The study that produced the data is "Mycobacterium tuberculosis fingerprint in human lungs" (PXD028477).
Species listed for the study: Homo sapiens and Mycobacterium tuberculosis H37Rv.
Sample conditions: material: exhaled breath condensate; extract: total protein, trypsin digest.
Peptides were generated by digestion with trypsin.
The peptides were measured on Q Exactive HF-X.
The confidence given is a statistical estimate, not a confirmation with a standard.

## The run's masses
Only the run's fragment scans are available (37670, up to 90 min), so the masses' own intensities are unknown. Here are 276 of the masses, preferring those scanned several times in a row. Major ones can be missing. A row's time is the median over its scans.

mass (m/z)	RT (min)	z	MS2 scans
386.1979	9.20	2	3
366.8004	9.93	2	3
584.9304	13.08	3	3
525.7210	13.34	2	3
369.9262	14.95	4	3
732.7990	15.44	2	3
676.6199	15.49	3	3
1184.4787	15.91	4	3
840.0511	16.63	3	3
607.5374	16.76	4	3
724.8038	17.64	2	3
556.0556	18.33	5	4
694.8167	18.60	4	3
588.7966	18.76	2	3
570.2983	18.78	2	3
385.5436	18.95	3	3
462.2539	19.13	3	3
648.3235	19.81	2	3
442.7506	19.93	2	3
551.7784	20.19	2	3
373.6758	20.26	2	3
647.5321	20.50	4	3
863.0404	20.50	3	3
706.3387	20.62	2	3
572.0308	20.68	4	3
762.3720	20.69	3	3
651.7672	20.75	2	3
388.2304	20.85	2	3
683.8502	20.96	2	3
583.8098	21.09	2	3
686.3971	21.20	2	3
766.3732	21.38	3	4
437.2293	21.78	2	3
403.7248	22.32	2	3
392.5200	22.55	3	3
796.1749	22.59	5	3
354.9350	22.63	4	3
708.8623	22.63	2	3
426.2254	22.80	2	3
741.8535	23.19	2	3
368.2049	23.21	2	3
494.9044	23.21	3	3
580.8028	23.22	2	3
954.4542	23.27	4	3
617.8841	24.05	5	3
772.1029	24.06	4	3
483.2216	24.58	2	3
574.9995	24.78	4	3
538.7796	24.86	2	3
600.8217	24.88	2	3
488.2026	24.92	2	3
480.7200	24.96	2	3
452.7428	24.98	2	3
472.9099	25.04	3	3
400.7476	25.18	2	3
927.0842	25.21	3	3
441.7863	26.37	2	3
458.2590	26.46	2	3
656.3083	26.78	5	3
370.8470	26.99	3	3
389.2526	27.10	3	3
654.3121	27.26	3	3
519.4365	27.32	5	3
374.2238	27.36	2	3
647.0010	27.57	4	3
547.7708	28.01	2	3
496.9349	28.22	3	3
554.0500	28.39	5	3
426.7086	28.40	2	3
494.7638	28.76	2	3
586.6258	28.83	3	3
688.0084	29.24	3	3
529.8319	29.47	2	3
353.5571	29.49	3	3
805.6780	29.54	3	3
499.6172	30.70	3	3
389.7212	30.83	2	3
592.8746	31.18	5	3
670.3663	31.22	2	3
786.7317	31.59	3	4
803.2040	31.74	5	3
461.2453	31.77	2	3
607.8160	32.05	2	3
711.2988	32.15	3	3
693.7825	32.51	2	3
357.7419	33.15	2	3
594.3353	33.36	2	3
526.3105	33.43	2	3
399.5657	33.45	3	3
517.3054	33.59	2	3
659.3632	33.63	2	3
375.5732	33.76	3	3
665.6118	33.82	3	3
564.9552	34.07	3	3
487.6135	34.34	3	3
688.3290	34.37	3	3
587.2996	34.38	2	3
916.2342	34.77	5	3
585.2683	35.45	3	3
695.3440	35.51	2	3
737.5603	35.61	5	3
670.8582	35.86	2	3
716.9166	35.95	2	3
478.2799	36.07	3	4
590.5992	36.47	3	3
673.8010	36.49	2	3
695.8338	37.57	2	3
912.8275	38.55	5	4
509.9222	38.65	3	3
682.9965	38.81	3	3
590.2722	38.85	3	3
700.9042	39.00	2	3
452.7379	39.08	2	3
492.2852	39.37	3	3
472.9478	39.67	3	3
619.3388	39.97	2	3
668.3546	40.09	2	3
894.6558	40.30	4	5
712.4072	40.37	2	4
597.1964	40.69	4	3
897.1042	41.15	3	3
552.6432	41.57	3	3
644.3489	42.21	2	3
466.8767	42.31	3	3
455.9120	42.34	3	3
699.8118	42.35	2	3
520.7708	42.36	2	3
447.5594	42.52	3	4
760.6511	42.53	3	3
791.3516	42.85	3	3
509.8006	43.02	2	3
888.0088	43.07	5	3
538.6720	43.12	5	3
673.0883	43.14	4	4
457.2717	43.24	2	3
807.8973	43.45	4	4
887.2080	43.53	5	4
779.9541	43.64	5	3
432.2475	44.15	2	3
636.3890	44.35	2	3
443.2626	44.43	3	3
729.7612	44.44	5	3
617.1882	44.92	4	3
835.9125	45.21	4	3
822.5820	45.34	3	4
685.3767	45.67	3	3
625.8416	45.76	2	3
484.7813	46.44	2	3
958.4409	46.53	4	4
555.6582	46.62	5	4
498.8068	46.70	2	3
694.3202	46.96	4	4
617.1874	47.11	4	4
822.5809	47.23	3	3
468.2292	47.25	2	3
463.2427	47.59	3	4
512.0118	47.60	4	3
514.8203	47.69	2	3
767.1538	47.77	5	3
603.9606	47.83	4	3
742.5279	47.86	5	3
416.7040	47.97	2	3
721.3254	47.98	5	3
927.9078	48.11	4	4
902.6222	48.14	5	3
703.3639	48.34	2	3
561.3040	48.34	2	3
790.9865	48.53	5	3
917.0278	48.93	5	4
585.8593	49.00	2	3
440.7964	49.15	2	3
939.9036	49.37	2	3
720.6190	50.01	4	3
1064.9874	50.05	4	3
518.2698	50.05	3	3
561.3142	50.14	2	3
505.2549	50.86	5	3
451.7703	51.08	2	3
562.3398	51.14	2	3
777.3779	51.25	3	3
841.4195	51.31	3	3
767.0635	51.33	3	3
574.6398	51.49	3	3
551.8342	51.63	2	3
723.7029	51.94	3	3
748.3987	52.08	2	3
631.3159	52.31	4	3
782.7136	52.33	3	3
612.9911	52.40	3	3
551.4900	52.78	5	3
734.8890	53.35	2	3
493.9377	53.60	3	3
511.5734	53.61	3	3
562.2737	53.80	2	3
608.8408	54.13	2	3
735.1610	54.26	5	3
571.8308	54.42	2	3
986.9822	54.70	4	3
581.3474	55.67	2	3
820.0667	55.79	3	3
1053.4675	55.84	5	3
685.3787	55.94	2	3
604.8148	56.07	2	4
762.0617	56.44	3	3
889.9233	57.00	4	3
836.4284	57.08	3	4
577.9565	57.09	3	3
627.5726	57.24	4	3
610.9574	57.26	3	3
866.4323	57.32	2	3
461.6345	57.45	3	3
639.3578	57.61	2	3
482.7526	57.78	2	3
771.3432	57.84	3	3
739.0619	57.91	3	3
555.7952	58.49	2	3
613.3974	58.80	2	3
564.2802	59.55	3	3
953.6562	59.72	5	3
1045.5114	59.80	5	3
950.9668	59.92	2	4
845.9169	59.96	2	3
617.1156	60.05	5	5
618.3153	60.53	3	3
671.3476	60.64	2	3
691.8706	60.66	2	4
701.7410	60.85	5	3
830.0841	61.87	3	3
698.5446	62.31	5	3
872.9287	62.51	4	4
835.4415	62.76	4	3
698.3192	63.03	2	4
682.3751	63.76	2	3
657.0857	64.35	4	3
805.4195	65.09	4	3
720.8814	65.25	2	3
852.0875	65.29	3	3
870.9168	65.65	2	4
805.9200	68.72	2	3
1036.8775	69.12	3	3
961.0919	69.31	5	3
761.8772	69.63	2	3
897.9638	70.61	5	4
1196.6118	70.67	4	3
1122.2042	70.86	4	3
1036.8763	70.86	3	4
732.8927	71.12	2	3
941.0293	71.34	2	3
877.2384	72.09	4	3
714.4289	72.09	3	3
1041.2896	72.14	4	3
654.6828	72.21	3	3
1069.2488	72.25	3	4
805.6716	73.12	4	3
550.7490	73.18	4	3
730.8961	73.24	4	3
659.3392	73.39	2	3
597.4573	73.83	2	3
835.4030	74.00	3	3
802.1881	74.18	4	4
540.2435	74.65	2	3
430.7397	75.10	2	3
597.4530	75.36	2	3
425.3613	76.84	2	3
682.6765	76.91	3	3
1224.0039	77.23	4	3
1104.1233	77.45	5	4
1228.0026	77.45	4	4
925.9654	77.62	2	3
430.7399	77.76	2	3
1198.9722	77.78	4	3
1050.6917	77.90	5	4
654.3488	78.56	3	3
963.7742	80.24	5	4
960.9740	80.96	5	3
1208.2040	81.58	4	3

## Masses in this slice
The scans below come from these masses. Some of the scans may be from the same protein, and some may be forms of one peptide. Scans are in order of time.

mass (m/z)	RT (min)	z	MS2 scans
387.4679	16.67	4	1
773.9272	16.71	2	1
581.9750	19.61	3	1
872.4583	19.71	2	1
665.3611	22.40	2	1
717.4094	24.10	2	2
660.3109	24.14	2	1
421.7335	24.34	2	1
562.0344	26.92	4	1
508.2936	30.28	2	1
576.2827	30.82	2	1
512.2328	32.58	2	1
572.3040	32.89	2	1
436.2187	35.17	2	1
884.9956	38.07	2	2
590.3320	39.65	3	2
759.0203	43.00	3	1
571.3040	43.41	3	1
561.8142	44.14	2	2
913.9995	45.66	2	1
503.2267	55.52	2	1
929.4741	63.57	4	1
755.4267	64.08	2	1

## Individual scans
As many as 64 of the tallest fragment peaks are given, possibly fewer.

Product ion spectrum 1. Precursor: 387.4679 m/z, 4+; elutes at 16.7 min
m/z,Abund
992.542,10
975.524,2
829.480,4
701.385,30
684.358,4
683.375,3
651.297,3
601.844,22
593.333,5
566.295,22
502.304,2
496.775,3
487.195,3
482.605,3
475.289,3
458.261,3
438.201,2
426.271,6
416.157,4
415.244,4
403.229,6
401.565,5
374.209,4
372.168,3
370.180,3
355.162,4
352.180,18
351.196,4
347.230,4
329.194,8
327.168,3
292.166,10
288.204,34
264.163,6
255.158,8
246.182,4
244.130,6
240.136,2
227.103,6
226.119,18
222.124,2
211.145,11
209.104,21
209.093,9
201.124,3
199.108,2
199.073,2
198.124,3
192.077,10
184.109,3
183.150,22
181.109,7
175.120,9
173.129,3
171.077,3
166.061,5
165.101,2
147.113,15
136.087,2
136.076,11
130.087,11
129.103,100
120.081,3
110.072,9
Peptide: TDKPIYKPEQTVK (confidence 0.99)
Peak annotations: 129.103 y1-H2O; 701.385 y6; 601.844 y10 2+; 147.113 y1; 130.087 y1-NH3; 136.076 imm. Y; 992.542 y8; 593.333 y10-NH3 2+; 401.565 y10 3+; 684.358 y6-NH3; 355.162 int PEQ; 347.230 y3; 374.209 int PIY; 246.182 y2; 351.196 y6 2+; 829.480 y7; 415.244 y7 2+; 683.375 y6-H2O; 482.605 y12 3+; 496.775 y8 2+; 475.289 y4; 327.168 b3-H2O; 458.261 y4-NH3; 502.304 int KPIY; 975.524 y8-NH3; 199.073 b2-H2O

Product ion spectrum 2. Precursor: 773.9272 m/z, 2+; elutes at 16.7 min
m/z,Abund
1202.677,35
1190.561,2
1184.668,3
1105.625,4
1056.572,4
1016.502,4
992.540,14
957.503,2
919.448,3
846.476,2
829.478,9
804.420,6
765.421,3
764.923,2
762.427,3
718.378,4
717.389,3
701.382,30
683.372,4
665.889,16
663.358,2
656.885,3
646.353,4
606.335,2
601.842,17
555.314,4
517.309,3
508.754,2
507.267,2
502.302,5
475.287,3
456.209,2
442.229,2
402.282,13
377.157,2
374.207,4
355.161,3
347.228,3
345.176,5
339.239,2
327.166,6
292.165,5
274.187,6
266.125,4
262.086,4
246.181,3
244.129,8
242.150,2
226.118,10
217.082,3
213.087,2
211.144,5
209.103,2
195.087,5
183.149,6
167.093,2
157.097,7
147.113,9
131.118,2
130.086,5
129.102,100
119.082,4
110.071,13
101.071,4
Same neutral mass as scan 1, at another charge and at about the same time. The peaks in common include that scan's y1, y2, y3, y4, y6, y7, y8 and y10 2+.
Peptide: TDKPIYKPEQTVK (confidence 0.99)
Peak annotations: 129.102 y1-H2O; 1202.677 y10; 701.382 y6; 601.842 y10 2+; 665.889 y11 2+; 992.540 y8; 829.478 y7; 147.113 y1; 244.129 int DK; 327.166 b3-H2O; 183.149 int PI-CO; 502.302 int KPIY; 130.086 y1-NH3; 345.176 b3; 211.144 int PI; 292.165 int YK; 1105.625 y9; 718.378 b6; 374.207 int PIY; 683.372 y6-H2O; 101.071 imm. Q; 555.314 b5; 246.181 y2; 355.161 int PEQ; 217.082 b2; 656.885 y11-H2O 2+; 765.421 precursor-NH3 2+; 347.228 y3; 475.287 y4; 1184.668 y10-H2O; 442.229 b4; 764.923 precursor-H2O 2+; 846.476 b7; 339.239 int KPI; 456.209 int PEQT

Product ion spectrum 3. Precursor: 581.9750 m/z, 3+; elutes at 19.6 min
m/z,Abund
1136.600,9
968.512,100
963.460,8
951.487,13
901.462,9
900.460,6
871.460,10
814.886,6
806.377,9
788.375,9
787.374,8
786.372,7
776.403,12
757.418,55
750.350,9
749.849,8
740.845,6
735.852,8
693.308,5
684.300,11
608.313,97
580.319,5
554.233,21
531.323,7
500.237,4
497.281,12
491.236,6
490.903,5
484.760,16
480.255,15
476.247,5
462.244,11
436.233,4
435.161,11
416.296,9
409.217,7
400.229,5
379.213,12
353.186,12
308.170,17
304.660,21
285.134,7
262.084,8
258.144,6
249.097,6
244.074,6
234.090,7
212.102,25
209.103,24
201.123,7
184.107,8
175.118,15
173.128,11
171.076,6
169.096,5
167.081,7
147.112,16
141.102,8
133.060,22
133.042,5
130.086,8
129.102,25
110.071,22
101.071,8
Peptide: AHVTAQPAPNPEDLKR (confidence 0.99)
Peak annotations: 968.512 y8; 608.313 b6; 757.418 y6; 212.102 int PN; 209.103 b2; 110.071 imm. H; 304.660 b6 2+; 308.170 b3; 484.760 y8 2+; 175.118 y1; 480.255 b5; 951.487 y8-NH3; 353.186 b7 2+; 379.213 y6 2+; 776.403 b8; 173.128 int VT-CO; 462.244 b5-H2O; 871.460 y7; 416.296 y3; 1136.600 y10; 184.107 int PN-CO; 141.102 int PA-CO; 101.071 imm. Q; 409.217 b4; 201.123 int VT; 531.323 y4; 169.096 int PA; 476.247 y8-NH3 2+; 580.319 a6; 436.233 y7 2+

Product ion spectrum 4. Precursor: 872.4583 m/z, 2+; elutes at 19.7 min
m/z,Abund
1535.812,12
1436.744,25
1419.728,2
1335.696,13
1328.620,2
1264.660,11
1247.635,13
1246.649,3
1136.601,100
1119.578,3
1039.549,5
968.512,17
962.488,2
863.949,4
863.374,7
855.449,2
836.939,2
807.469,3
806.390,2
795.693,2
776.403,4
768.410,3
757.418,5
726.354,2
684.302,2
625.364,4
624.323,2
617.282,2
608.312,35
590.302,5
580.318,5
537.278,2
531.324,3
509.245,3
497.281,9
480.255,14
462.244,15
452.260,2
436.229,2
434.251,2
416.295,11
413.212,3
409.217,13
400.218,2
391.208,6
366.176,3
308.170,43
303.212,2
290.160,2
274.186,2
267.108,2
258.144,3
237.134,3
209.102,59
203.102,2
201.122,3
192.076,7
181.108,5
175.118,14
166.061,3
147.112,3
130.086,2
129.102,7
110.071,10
Same neutral mass as scan 3, at another charge and at about the same time. The peaks in common include scan 3's b6, b8, y1, y3, y4, y6, y8 and y10.
Peptide: AHVTAQPAPNPEDLKR (confidence 0.99)
Peak annotations: 1136.601 y10; 209.102 b2; 308.170 b3; 608.312 b6; 1436.744 y13; 968.512 y8; 462.244 b5-H2O; 480.255 b5; 175.118 y1; 1335.696 y12; 1247.635 y11-NH3; 409.217 b4; 1535.812 y14; 416.295 y3; 1264.660 y11; 110.071 imm. H; 391.208 b4-H2O; 181.108 a2; 580.318 a6; 590.302 b6-H2O; 1039.549 y9; 757.418 y6; 863.949 precursor-NH3 2+; 776.403 b8; 1119.578 y10-NH3; 201.122 int VT; 1246.649 y11-H2O; 237.134 int HV; 531.324 y4; 768.410 y14 2+; 855.449 b9-H2O; 452.260 a5; 836.939 y15 2+; 1419.728 y13-NH3; 290.160 b3-H2O; 400.218 int VTAQ; 303.212 y2; 624.323 y11-NH3 2+; 1328.620 b13

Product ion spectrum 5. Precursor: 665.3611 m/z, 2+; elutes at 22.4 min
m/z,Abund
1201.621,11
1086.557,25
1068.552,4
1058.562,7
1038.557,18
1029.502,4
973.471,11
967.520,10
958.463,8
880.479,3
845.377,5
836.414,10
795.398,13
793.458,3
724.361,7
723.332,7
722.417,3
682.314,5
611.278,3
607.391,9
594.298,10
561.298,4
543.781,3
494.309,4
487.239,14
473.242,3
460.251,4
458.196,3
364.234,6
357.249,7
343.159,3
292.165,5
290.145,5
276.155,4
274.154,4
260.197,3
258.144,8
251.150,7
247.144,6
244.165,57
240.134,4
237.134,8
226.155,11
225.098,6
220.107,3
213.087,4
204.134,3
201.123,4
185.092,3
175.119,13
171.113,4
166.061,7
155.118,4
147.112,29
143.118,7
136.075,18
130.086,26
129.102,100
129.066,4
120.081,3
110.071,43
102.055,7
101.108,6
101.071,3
Peptide: KYASSAN(+0.98)LHLPK (confidence 0.99)
Peak annotations: 129.102 y1-H2O; 244.165 y2; 110.071 imm. H; 147.112 y1; 130.086 y1-NH3; 1086.557 b10; 1038.557 y10; 136.075 imm. Y; 487.239 b9 2+; 1201.621 y11; 226.155 y2-H2O; 973.471 b9; 967.520 y9; 836.414 b8; 607.391 y5; 251.150 int LH; 1058.562 a10; 357.249 y3; 723.332 b7; 101.108 a1; 364.234 int LHL; 292.165 b2; 1068.552 b10-H2O; 274.154 b2-H2O; 494.309 y4; 722.417 y6; 543.781 b10 2+; 880.479 y8; 793.458 y7

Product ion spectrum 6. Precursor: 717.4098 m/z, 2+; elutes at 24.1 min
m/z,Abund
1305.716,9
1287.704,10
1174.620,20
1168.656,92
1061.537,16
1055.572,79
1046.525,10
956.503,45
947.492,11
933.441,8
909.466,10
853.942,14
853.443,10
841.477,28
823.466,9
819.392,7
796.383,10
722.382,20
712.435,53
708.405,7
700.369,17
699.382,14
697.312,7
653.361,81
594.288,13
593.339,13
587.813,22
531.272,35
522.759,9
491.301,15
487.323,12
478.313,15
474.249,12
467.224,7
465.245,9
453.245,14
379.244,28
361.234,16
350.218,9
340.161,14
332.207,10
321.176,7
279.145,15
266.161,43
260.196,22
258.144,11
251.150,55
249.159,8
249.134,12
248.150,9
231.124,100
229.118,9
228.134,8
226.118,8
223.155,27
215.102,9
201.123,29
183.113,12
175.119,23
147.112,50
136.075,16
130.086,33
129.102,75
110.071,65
Peptide: KHLVDEPQNLIK (confidence 0.99)
Peak annotations: 1168.656 y10; 653.361 y11 2+; 1055.572 y9; 129.102 y1-H2O; 110.071 imm. H; 251.150 int HL; 712.435 y6; 147.112 y1; 956.503 y8; 266.161 b2; 531.272 b9 2+; 130.086 y1-NH3; 379.244 b3; 841.477 y7; 223.155 int HL-CO; 587.813 b10 2+; 260.196 y2; 722.382 b6; 1174.620 b10; 361.234 b3-H2O; 1061.537 b9; 478.313 b4; 340.161 int PQN; 453.245 int PQNL; 593.339 b5; 249.134 b2-NH3; 474.249 b8 2+; 487.323 y4; 947.492 b8; 1287.704 b11; 215.102 int VD; 350.218 int HLV; 823.466 y7-H2O; 522.759 b9-NH3 2+; 1305.716 y11; 248.150 b2-H2O; 465.245 b8-H2O 2+; 228.134 int NL; 226.118 int PQ; 708.405 precursor-H2O 2+

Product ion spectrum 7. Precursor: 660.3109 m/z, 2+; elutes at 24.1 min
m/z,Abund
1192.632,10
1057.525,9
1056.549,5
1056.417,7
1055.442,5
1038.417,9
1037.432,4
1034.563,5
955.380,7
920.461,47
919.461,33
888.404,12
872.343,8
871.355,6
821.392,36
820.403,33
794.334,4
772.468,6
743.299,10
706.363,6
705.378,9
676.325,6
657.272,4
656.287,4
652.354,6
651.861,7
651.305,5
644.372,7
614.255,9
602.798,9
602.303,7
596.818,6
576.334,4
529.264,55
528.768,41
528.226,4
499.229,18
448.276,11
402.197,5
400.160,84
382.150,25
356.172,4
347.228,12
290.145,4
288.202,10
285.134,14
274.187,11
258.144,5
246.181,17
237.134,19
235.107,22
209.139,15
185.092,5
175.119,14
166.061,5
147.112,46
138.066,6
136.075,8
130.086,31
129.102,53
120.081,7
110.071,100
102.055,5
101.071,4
Peptide: DFHVDEQ(+0.98)TTVK (confidence 0.60); DFHVDEQTTVK as its M+1 isotope (confidence 0.35)
Peak annotations for the first candidate: 110.071 imm. H; 400.160 b3; 529.264 y9 2+; 129.102 y1-H2O; 920.461 y8; 147.112 y1; 821.392 y7; 130.086 y1-NH3; 382.150 b3-H2O; 235.107 a2; 237.134 int HV; 499.229 b4; 246.181 y2; 209.139 int HV-CO; 285.134 int FH; 347.228 y3; 448.276 y4; 743.299 b6; 602.798 y10 2+; 1057.525 y9; 614.255 b5; 872.343 b7; 1056.417 b9-H2O; 120.081 imm. F; 955.380 b8-H2O; 706.363 y6; 651.305 precursor-H2O 2+; 102.055 imm. E; 402.197 y7-H2O 2+

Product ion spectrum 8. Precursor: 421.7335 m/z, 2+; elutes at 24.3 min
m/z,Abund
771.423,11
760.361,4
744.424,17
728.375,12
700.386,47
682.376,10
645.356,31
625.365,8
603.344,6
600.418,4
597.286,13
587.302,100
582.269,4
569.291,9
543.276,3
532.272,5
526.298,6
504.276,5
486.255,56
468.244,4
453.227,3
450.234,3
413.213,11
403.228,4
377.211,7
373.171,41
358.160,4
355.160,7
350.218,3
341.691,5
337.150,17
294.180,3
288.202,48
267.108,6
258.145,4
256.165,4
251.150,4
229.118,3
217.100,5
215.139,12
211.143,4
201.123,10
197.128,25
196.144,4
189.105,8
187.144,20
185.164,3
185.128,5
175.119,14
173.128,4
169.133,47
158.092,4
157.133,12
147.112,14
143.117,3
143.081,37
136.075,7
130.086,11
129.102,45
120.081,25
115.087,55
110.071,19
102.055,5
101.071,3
Peptide: AALTID(-18.01)EK (confidence 0.75); AALTIDE(-18.01)K (confidence 0.15)
Peak annotations for the first candidate: 587.302 y5; 486.255 y4; 115.087 a2; 700.386 y6; 129.102 y1-H2O; 373.171 y3; 143.081 b2; 197.128 int LT-H2O; 187.144 int LT-CO; 147.112 y1; 215.139 int LT; 157.133 int AL-CO; 771.423 y7; 130.086 y1-NH3; 682.376 y6-H2O; 569.291 y5-H2O; 355.160 y3-H2O; 377.211 y7-H2O 2+; 185.128 int AL; 102.055 imm. E; 341.691 y6-H2O 2+; 468.244 y4-H2O; 258.145 y2-H2O; 256.165 b3

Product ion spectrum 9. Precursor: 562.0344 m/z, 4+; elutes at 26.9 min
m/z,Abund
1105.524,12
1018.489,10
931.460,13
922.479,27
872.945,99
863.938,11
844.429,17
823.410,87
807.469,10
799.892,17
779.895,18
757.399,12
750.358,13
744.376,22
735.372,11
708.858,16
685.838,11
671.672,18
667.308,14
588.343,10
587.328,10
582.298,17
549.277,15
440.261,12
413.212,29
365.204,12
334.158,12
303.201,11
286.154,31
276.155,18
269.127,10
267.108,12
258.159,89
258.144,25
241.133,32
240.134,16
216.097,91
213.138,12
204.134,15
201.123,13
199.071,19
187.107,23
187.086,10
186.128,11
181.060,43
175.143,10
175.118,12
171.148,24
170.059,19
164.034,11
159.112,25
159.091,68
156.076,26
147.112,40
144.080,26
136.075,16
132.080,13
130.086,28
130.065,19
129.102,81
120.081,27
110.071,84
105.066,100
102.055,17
Peptide: AFRHSSYLTVHARM(+15.99)HTGEK as its M+1 isotope (confidence 0.30); LDGN(+0.98)EIKRSAM(+15.99)PADAPLC(+57.02)LR as its M+1 isotope (confidence 0.15)
Peak annotations for the first candidate: 823.410 y14 2+; 110.071 imm. H; 129.102 y1-H2O; 147.112 y1; 130.086 y1-NH3; 120.081 imm. F; 258.144 y2-H2O; 276.155 y2; 779.895 y13 2+; 102.055 imm. E; 582.298 y10-H2O 2+; 136.075 imm. Y; 549.277 y14 3+; 365.204 int HAR

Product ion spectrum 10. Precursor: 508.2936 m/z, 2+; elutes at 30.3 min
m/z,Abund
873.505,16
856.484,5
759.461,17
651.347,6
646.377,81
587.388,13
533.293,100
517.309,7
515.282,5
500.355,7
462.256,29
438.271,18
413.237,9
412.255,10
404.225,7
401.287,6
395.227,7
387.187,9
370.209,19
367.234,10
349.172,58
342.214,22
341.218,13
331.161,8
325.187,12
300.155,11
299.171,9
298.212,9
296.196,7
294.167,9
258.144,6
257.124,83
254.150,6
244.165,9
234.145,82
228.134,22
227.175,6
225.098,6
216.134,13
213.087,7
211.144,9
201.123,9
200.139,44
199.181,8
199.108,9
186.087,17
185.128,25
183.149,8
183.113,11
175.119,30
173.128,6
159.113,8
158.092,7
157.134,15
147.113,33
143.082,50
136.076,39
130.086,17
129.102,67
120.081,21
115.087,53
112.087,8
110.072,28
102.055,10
Peptide: AANLIAIDSK (confidence 0.99)
Peak annotations: 533.293 y5; 257.124 b3; 234.145 y2; 646.377 y6; 129.102 y1-H2O; 349.172 y3; 115.087 a2; 143.082 b2; 200.139 int NL-CO; 147.113 y1; 462.256 y4; 185.128 int IA; 228.134 int NL; 342.214 a4; 370.209 b4; 130.086 y1-NH3; 186.087 int AN; 759.461 y7; 873.505 y8; 157.134 int IA-CO; 216.134 y2-H2O; 341.218 int NLI; 300.155 int AID; 412.255 int ANLI; 298.212 int LIA; 299.171 int ANL; 387.187 int AIDS; 413.237 int IAID; 331.161 y3-H2O; 199.181 int LI-CO; 158.092 int AN-CO; 258.144 y5-H2O 2+; 227.175 int LI; 515.282 y5-H2O; 856.484 y8-NH3

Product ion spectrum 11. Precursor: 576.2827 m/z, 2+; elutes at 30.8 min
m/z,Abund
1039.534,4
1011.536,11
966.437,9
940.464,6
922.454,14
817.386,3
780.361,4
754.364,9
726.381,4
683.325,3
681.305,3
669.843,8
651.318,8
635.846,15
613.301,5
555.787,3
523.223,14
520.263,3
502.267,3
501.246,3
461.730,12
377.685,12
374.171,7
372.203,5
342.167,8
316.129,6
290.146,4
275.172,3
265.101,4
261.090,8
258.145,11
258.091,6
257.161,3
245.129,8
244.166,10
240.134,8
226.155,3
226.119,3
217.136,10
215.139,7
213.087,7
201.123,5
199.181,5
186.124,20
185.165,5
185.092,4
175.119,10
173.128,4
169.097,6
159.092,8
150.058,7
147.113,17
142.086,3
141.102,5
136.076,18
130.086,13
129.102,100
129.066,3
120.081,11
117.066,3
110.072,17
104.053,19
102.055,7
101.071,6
Peptide: GKWEKPFEM (confidence 0.99)
Peak annotations: 186.124 b2; 104.053 imm. M; 523.223 y4; 120.081 imm. F; 966.437 y7; 651.318 y5; 159.092 imm. W; 261.090 y2-H2O; 374.171 int PFE; 150.058 y1; 102.055 imm. E; 169.097 b2-NH3; 372.203 b3; 780.361 y6; 502.267 int EKPF; 501.246 b4

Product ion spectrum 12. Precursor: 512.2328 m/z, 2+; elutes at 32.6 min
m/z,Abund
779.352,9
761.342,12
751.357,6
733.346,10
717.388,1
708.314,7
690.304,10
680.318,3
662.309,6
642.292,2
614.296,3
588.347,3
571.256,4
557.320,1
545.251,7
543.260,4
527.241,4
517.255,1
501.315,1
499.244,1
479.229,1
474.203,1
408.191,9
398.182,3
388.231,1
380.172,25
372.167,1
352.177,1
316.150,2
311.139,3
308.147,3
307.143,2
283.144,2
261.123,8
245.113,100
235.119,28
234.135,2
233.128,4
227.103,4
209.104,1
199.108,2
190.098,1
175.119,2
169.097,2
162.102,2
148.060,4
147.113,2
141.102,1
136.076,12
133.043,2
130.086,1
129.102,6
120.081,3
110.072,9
Peptide: YFHAPYPE (confidence 0.80)
Peak annotations: 245.113 y2; 136.076 imm. Y; 761.342 b6-H2O; 110.072 imm. H; 779.352 b6; 261.123 int PY; 751.357 a6; 227.103 y2-H2O; 148.060 y1; 233.128 int PY-CO; 120.081 imm. F; 311.139 b2; 169.097 int AP; 283.144 a2; 209.104 int HA; 141.102 int AP-CO

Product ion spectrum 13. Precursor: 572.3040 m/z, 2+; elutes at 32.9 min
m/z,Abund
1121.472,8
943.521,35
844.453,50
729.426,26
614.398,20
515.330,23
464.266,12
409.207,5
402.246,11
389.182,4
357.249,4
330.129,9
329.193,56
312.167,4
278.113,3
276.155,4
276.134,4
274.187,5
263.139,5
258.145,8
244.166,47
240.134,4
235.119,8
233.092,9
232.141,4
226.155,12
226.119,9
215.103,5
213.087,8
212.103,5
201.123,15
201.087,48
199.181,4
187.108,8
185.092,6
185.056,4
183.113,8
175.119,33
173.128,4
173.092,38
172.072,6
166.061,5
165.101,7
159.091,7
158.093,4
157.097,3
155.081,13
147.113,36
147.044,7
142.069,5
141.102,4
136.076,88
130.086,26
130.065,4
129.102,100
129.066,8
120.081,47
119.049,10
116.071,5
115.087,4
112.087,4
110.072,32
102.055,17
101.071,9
Peptide: AEVDDVIQVR (confidence 0.99)
Peak annotations: 844.453 y7; 201.087 b2; 173.092 a2; 943.521 y8; 175.119 y1; 729.426 y6; 515.330 y4; 614.398 y5; 102.055 imm. E; 402.246 y3; 101.071 imm. Q; 330.129 int VDD; 274.187 y2; 112.087 imm. R-NH3; 158.093 y1-NH3

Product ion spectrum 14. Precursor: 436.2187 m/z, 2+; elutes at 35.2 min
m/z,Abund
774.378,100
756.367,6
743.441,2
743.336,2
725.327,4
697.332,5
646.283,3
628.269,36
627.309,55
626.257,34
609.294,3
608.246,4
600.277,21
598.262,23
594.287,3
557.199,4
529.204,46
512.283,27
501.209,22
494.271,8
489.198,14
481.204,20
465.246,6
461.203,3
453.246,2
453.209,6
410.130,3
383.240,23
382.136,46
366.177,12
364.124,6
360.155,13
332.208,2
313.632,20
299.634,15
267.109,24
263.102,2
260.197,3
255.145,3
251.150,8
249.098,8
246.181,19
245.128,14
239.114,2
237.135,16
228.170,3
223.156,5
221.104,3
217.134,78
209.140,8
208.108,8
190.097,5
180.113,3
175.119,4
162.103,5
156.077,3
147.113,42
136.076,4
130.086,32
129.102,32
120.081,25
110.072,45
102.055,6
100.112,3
Peptide: PFDEHVK (confidence 0.99)
Peak annotations: 774.378 y6; 217.134 a2; 627.309 y5; 382.136 int DEH; 529.204 int FDEH; 110.072 imm. H; 147.113 y1; 626.257 b5; 130.086 y1-NH3; 129.102 y1-H2O; 512.283 y4; 120.081 imm. F; 267.109 int EH; 383.240 y3; 598.262 a5; 313.632 b5 2+; 481.204 int DEHV; 246.181 y2; 237.135 int HV; 489.198 b4; 245.128 b2; 360.155 b3; 366.177 int EHV; 494.271 y4-H2O; 249.098 int EH-H2O; 209.140 int HV-CO; 756.367 y6-H2O; 102.055 imm. E; 364.124 int DEH-H2O; 697.332 a6; 608.246 b5-H2O; 725.327 b6; 228.170 y2-H2O; 461.203 a4; 609.294 y5-H2O; 263.102 int FD; 239.114 int EH-CO

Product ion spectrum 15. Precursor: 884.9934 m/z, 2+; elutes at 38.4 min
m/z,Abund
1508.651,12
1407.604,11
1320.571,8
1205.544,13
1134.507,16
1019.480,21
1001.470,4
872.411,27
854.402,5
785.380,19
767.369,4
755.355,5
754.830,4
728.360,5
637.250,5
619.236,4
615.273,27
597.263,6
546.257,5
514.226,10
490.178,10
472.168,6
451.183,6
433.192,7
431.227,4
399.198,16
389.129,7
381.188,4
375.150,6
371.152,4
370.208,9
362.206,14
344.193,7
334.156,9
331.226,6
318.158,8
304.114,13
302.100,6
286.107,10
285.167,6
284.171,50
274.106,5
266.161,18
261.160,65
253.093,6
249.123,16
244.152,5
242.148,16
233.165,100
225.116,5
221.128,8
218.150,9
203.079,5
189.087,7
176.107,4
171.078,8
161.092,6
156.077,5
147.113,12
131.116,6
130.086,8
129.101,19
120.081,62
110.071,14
Peptide: LQQLEDKLNNELLAK (confidence 0.90)
Peak annotations: 129.101 y1-H2O; 242.148 b2; 147.113 y1; 218.150 y2; 370.208 b3; 130.086 y1-NH3
Probably co-isolated: IFTSDADFSGITDDHK (2+, m/z 884.91): 261.160 b2; 284.171 y2; 362.206 b3; 399.198 y3; 514.226 y4; 615.273 y5; 728.360 y6; 785.380 y7; 872.411 y8; 1019.480 y9; 1134.507 y10; 1205.544 y11; 1320.571 y12; 1407.604 y13; 1508.651 y14

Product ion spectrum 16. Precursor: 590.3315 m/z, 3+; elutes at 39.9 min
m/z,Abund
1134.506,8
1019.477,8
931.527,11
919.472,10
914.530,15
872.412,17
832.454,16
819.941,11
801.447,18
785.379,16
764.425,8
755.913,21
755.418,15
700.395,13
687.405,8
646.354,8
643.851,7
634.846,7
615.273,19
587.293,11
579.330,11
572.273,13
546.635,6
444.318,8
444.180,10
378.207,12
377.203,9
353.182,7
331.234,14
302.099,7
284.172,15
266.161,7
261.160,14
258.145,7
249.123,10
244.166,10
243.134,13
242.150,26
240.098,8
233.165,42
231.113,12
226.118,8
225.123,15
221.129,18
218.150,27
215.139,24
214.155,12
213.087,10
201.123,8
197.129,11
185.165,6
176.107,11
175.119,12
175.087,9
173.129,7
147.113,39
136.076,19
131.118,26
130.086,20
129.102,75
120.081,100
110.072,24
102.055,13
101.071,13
Same neutral mass as scan 15, in a different charge state, but 2 min later. The peaks in common include scan 15's b2, y1 and y2.
Peptide: LQQLEDKLNNELLAK (confidence 0.99)
Peak annotations: 129.102 y1-H2O; 147.113 y1; 218.150 y2; 242.150 b2; 755.913 y13-NH3 2+; 130.086 y1-NH3; 801.447 y7; 914.530 y8; 225.123 b2-NH3; 755.418 y13-H2O 2+; 331.234 y3; 102.055 imm. E; 101.071 imm. Q; 700.395 y12 2+; 214.155 a2; 819.941 y14-NH3 2+; 579.330 y10 2+; 764.425 y13 2+; 201.123 y2-NH3; 687.405 y6; 444.318 y4; 634.846 y11-H2O 2+; 353.182 b3-NH3; 643.851 y11 2+
Probably co-isolated: IFTSDADFSGITDDHK (3+, m/z 590.27): 261.160 b2; 284.172 y2; 615.273 y5; 785.379 y7; 872.412 y8; 1019.477 y9; 1134.506 y10

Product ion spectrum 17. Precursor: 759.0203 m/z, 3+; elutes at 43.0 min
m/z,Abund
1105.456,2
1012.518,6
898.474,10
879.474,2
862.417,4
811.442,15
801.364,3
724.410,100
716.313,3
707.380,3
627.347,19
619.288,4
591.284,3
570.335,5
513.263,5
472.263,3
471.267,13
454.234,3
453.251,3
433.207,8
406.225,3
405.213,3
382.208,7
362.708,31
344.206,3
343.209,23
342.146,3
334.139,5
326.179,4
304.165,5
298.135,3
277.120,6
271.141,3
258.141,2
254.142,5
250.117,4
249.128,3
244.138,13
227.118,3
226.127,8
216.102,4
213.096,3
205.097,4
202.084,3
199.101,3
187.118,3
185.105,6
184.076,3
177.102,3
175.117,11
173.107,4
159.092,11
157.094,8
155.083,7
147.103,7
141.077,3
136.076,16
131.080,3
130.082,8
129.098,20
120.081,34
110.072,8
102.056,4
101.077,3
Peptide: VGFEWNEDGAGTNSSPGVQPAR (confidence 0.99)
Peak annotations: 724.410 y7; 120.081 imm. F; 362.708 y7 2+; 343.209 y3; 811.442 y8; 471.267 y4; 159.092 imm. W; 175.117 y1; 898.474 y9; 433.207 b4; 155.083 int PG; 382.208 int PGVQ; 1012.518 y10; 277.120 int FE; 570.335 y5; 304.165 b3; 334.139 int GFE; 102.056 imm. E; 326.179 y3-NH3; 619.288 b5; 205.097 int GF; 405.213 a4; 707.380 y7-NH3; 177.102 int GF-CO; 406.225 y8 2+; 1105.456 b10

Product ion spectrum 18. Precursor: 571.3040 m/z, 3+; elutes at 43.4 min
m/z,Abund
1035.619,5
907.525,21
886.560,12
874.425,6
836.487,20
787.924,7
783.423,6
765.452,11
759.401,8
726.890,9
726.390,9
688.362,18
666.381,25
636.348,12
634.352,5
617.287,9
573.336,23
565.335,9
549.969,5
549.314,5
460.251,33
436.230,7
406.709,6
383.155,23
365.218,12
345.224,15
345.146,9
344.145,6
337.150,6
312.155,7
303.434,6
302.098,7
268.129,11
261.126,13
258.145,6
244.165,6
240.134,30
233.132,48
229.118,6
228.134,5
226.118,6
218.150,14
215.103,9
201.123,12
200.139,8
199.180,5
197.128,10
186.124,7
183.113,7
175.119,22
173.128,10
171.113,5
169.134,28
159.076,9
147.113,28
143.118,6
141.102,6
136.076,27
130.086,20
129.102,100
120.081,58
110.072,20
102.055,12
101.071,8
Peptide: M(+15.99)LSAEEKAAVTSLFAK (confidence 0.99)
Peak annotations: 129.102 y1-H2O; 120.081 imm. F; 233.132 a2; 147.113 y1; 666.381 y6; 907.525 y9; 130.086 y1-NH3; 836.487 y8; 218.150 y2; 261.126 b2; 201.123 y2-NH3; 365.218 y3; 102.055 imm. E; 765.452 y7; 197.128 b2-CH4SO; 726.890 y14 2+ isotope; 726.390 y14 2+; 565.335 y5; 200.139 y2-H2O; 183.113 y3 2+; 549.969 precursor-CH4SO 3+; 1035.619 y10

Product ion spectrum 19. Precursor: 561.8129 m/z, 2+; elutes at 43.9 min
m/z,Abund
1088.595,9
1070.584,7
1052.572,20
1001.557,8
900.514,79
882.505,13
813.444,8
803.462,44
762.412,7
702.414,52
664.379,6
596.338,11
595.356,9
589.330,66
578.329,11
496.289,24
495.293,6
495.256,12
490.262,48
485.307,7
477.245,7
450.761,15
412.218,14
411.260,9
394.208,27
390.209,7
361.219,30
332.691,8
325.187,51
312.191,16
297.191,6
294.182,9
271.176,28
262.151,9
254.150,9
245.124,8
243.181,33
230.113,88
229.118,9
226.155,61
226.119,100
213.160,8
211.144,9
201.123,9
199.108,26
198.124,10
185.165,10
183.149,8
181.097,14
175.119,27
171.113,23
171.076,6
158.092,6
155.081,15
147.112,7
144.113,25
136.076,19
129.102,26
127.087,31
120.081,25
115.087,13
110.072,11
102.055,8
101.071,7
Peptide: TPIVGQPSIPGG (confidence 0.85)
Peak annotations: 230.113 y3; 325.187 y4-H2O; 199.108 b2; 171.113 a2; 312.191 b3; 181.097 b2-H2O; 412.218 y5-H2O; 578.329 b6-H2O; 596.338 b6; 411.260 b4; 294.182 b3-H2O; 101.071 imm. Q; 762.412 b8-H2O

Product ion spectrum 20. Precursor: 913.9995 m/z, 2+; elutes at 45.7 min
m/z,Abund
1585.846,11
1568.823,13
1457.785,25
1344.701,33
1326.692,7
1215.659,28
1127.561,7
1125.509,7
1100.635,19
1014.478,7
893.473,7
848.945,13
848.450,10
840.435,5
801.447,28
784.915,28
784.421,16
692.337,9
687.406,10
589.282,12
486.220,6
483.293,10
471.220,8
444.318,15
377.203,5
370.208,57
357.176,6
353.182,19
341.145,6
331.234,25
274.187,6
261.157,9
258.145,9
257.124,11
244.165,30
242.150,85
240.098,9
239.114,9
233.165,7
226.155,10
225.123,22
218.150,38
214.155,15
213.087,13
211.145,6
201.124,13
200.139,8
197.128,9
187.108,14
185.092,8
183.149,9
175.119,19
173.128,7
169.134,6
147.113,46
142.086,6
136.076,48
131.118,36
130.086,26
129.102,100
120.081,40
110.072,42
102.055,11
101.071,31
Against scan 16, this peptide measures about 58.01 Da heavier. Recurring here: scan 16's b2, y1, y2, y3, y4, y6 and y7.
Peptide: LQQLEDK(+58.01)LNNELLAK (confidence 0.75)
Peak annotations: 129.102 y1-H2O; 242.150 b2; 370.208 b3; 147.113 y1; 218.150 y2; 1344.701 y11; 101.071 imm. Q; 801.447 y7; 1215.659 y10; 784.915 y13-NH3 2+; 130.086 y1-NH3; 1457.785 y12; 331.234 y3; 225.123 b2-NH3; 1100.635 y9; 353.182 b3-NH3; 784.421 y7-NH3; 214.155 a2; 444.318 y4; 201.124 y2-NH3; 848.945 y14-NH3 2+; 1568.823 y13-NH3; 102.055 imm. E; 257.124 int QQ; 1585.846 y13; 483.293 b4; 848.450 y14-H2O 2+; 687.406 y6; 692.337 b11 2+; 471.220 int LNNE; 200.139 y2-H2O; 1326.692 y11-H2O; 486.220 int QLED; 357.176 int NEL

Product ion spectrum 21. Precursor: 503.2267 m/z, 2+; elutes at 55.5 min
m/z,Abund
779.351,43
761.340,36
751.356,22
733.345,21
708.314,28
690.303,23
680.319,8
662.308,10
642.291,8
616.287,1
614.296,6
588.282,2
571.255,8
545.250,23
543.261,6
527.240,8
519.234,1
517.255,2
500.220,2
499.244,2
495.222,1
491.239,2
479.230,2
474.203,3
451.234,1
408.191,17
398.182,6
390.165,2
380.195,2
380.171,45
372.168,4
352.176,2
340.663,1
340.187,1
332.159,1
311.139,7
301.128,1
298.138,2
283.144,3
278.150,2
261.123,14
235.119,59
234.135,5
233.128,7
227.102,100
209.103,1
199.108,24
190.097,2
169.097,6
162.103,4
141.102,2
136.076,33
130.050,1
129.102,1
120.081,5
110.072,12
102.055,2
Peptide: YFHAPYPE(-18.01) (confidence 0.90)
Peak annotations: 227.102 y2; 779.351 b6; 761.340 b6-H2O; 136.076 imm. Y; 751.356 a6; 110.072 imm. H; 311.139 b2; 120.081 imm. F; 283.144 a2; 390.165 y3; 491.239 a4; 519.234 b4; 332.159 int APY; 616.287 b5; 130.050 y1

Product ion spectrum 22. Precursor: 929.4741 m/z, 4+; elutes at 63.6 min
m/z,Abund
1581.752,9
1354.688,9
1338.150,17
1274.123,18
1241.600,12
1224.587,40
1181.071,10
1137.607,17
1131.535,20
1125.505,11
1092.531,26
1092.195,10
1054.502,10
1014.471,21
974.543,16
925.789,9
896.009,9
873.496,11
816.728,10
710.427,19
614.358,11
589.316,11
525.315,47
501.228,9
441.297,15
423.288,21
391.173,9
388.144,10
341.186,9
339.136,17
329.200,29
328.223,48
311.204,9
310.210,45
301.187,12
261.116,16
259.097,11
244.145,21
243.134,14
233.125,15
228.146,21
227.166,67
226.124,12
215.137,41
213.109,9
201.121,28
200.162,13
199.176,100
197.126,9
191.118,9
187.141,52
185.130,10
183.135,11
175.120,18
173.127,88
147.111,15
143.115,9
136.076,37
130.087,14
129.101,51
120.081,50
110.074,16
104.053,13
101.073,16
Peptide: IITILEEEVQVSVCGLYTYGKPVPGRVTM(+15.99)NMCR (confidence 0.40); IITILEEEVQVSVCGLYTYGKPVPGRVTMNM(+15.99)CR (confidence 0.25); IITILEEEVQVSVCGLYTYGKPVP(+15.99)GRVTMNMCR (confidence 0.20)
Peak annotations for the first candidate: 328.223 b3; 310.210 b3-H2O; 1224.587 y22 2+; 136.076 imm. Y; 1092.531 y29 3+ isotope; 1131.535 y20 2+; 1274.123 y23 2+; 175.120 y1; 1338.150 y24 2+; 104.053 imm. M; 1181.071 y21 2+; 1054.502 y28 3+; 1092.195 y29 3+; 816.728 y22 3+

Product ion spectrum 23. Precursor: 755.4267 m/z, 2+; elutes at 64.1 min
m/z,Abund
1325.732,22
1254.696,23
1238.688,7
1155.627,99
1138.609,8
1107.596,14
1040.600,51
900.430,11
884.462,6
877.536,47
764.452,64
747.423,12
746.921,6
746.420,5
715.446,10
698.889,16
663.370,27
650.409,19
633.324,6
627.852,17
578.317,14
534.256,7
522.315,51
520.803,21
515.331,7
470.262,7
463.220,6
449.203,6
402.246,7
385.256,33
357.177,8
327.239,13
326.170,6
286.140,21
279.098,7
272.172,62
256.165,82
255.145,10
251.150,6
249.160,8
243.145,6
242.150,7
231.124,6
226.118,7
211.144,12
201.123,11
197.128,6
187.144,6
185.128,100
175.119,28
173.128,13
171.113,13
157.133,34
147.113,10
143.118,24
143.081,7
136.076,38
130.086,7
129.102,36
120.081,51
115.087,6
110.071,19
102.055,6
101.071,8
Peptide: LAAVDYINKHLPR (confidence 0.99)
Peak annotations: 185.128 b2; 1155.627 y9; 256.165 b3; 764.452 y6; 272.172 y2; 522.315 y4; 1040.600 y8; 877.536 y7; 136.076 imm. Y; 157.133 a2; 385.256 y3; 175.119 y1; 663.370 y11 2+; 143.118 int AV-CO; 1254.696 y10; 1325.732 y11; 520.803 y8 2+; 286.140 int AVD; 650.409 y5; 110.071 imm. H; 627.852 y10 2+; 698.889 y12 2+; 578.317 y9 2+; 1107.596 b10-H2O; 171.113 int AV; 211.144 int LP; 747.423 y6-NH3; 255.145 y2-NH3; 1138.609 y9-NH3; 357.177 int AAVD; 470.262 b5; 242.150 int AAV; 1238.688 b11; 143.081 int AA; 279.098 int DY; 243.145 int NK; 449.203 int AVDY; 633.324 b6; 251.150 int HL; 746.921 precursor-NH3 2+; 115.087 int AA-CO

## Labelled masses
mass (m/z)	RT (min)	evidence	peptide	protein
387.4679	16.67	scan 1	TDKPIYKPEQTVK	-
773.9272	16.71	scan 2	TDKPIYKPEQTVK	-
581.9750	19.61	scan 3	AHVTAQPAPNPEDLKR	-
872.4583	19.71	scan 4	AHVTAQPAPNPEDLKR	-
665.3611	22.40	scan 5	KYASSAN(+0.98)LHLPK	-
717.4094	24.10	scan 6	KHLVDEPQNLIK	-
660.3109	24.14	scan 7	DFHVDEQ(+0.98)TTVK (uncertain)	-
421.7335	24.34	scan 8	AALTID(-18.01)EK (site uncertain)	-
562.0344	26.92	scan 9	AFRHSSYLTVHARM(+15.99)HTGEK as its M+1 isotope (only a guess)	-
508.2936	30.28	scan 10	AANLIAIDSK	-
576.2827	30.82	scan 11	GKWEKPFEM	-
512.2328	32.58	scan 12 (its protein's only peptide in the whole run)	YFHAPYPE (uncertain)	Uncharacterized protein (A0A2I7W8X4), if the peptide is right (rests on one peptide)
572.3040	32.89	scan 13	AEVDDVIQVR	-
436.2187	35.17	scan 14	PFDEHVK	-
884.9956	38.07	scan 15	LQQLEDKLNNELLAK	-
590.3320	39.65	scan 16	LQQLEDKLNNELLAK	-
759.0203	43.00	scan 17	VGFEWNEDGAGTNSSPGVQPAR	-
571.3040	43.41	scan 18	M(+15.99)LSAEEKAAVTSLFAK	-
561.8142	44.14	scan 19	TPIVGQPSIPGG	-
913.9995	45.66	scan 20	LQQLEDK(+58.01)LNNELLAK (uncertain)	-
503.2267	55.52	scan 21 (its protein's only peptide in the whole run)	YFHAPYPE(-18.01)	Uncharacterized protein (A0A2I7W8X4) (rests on one peptide)
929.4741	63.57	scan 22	IITILEEEVQVSVCGLYTYGKPVPGRVTM(+15.99)NMCR (site uncertain)	-
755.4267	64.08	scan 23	LAAVDYINKHLPR	-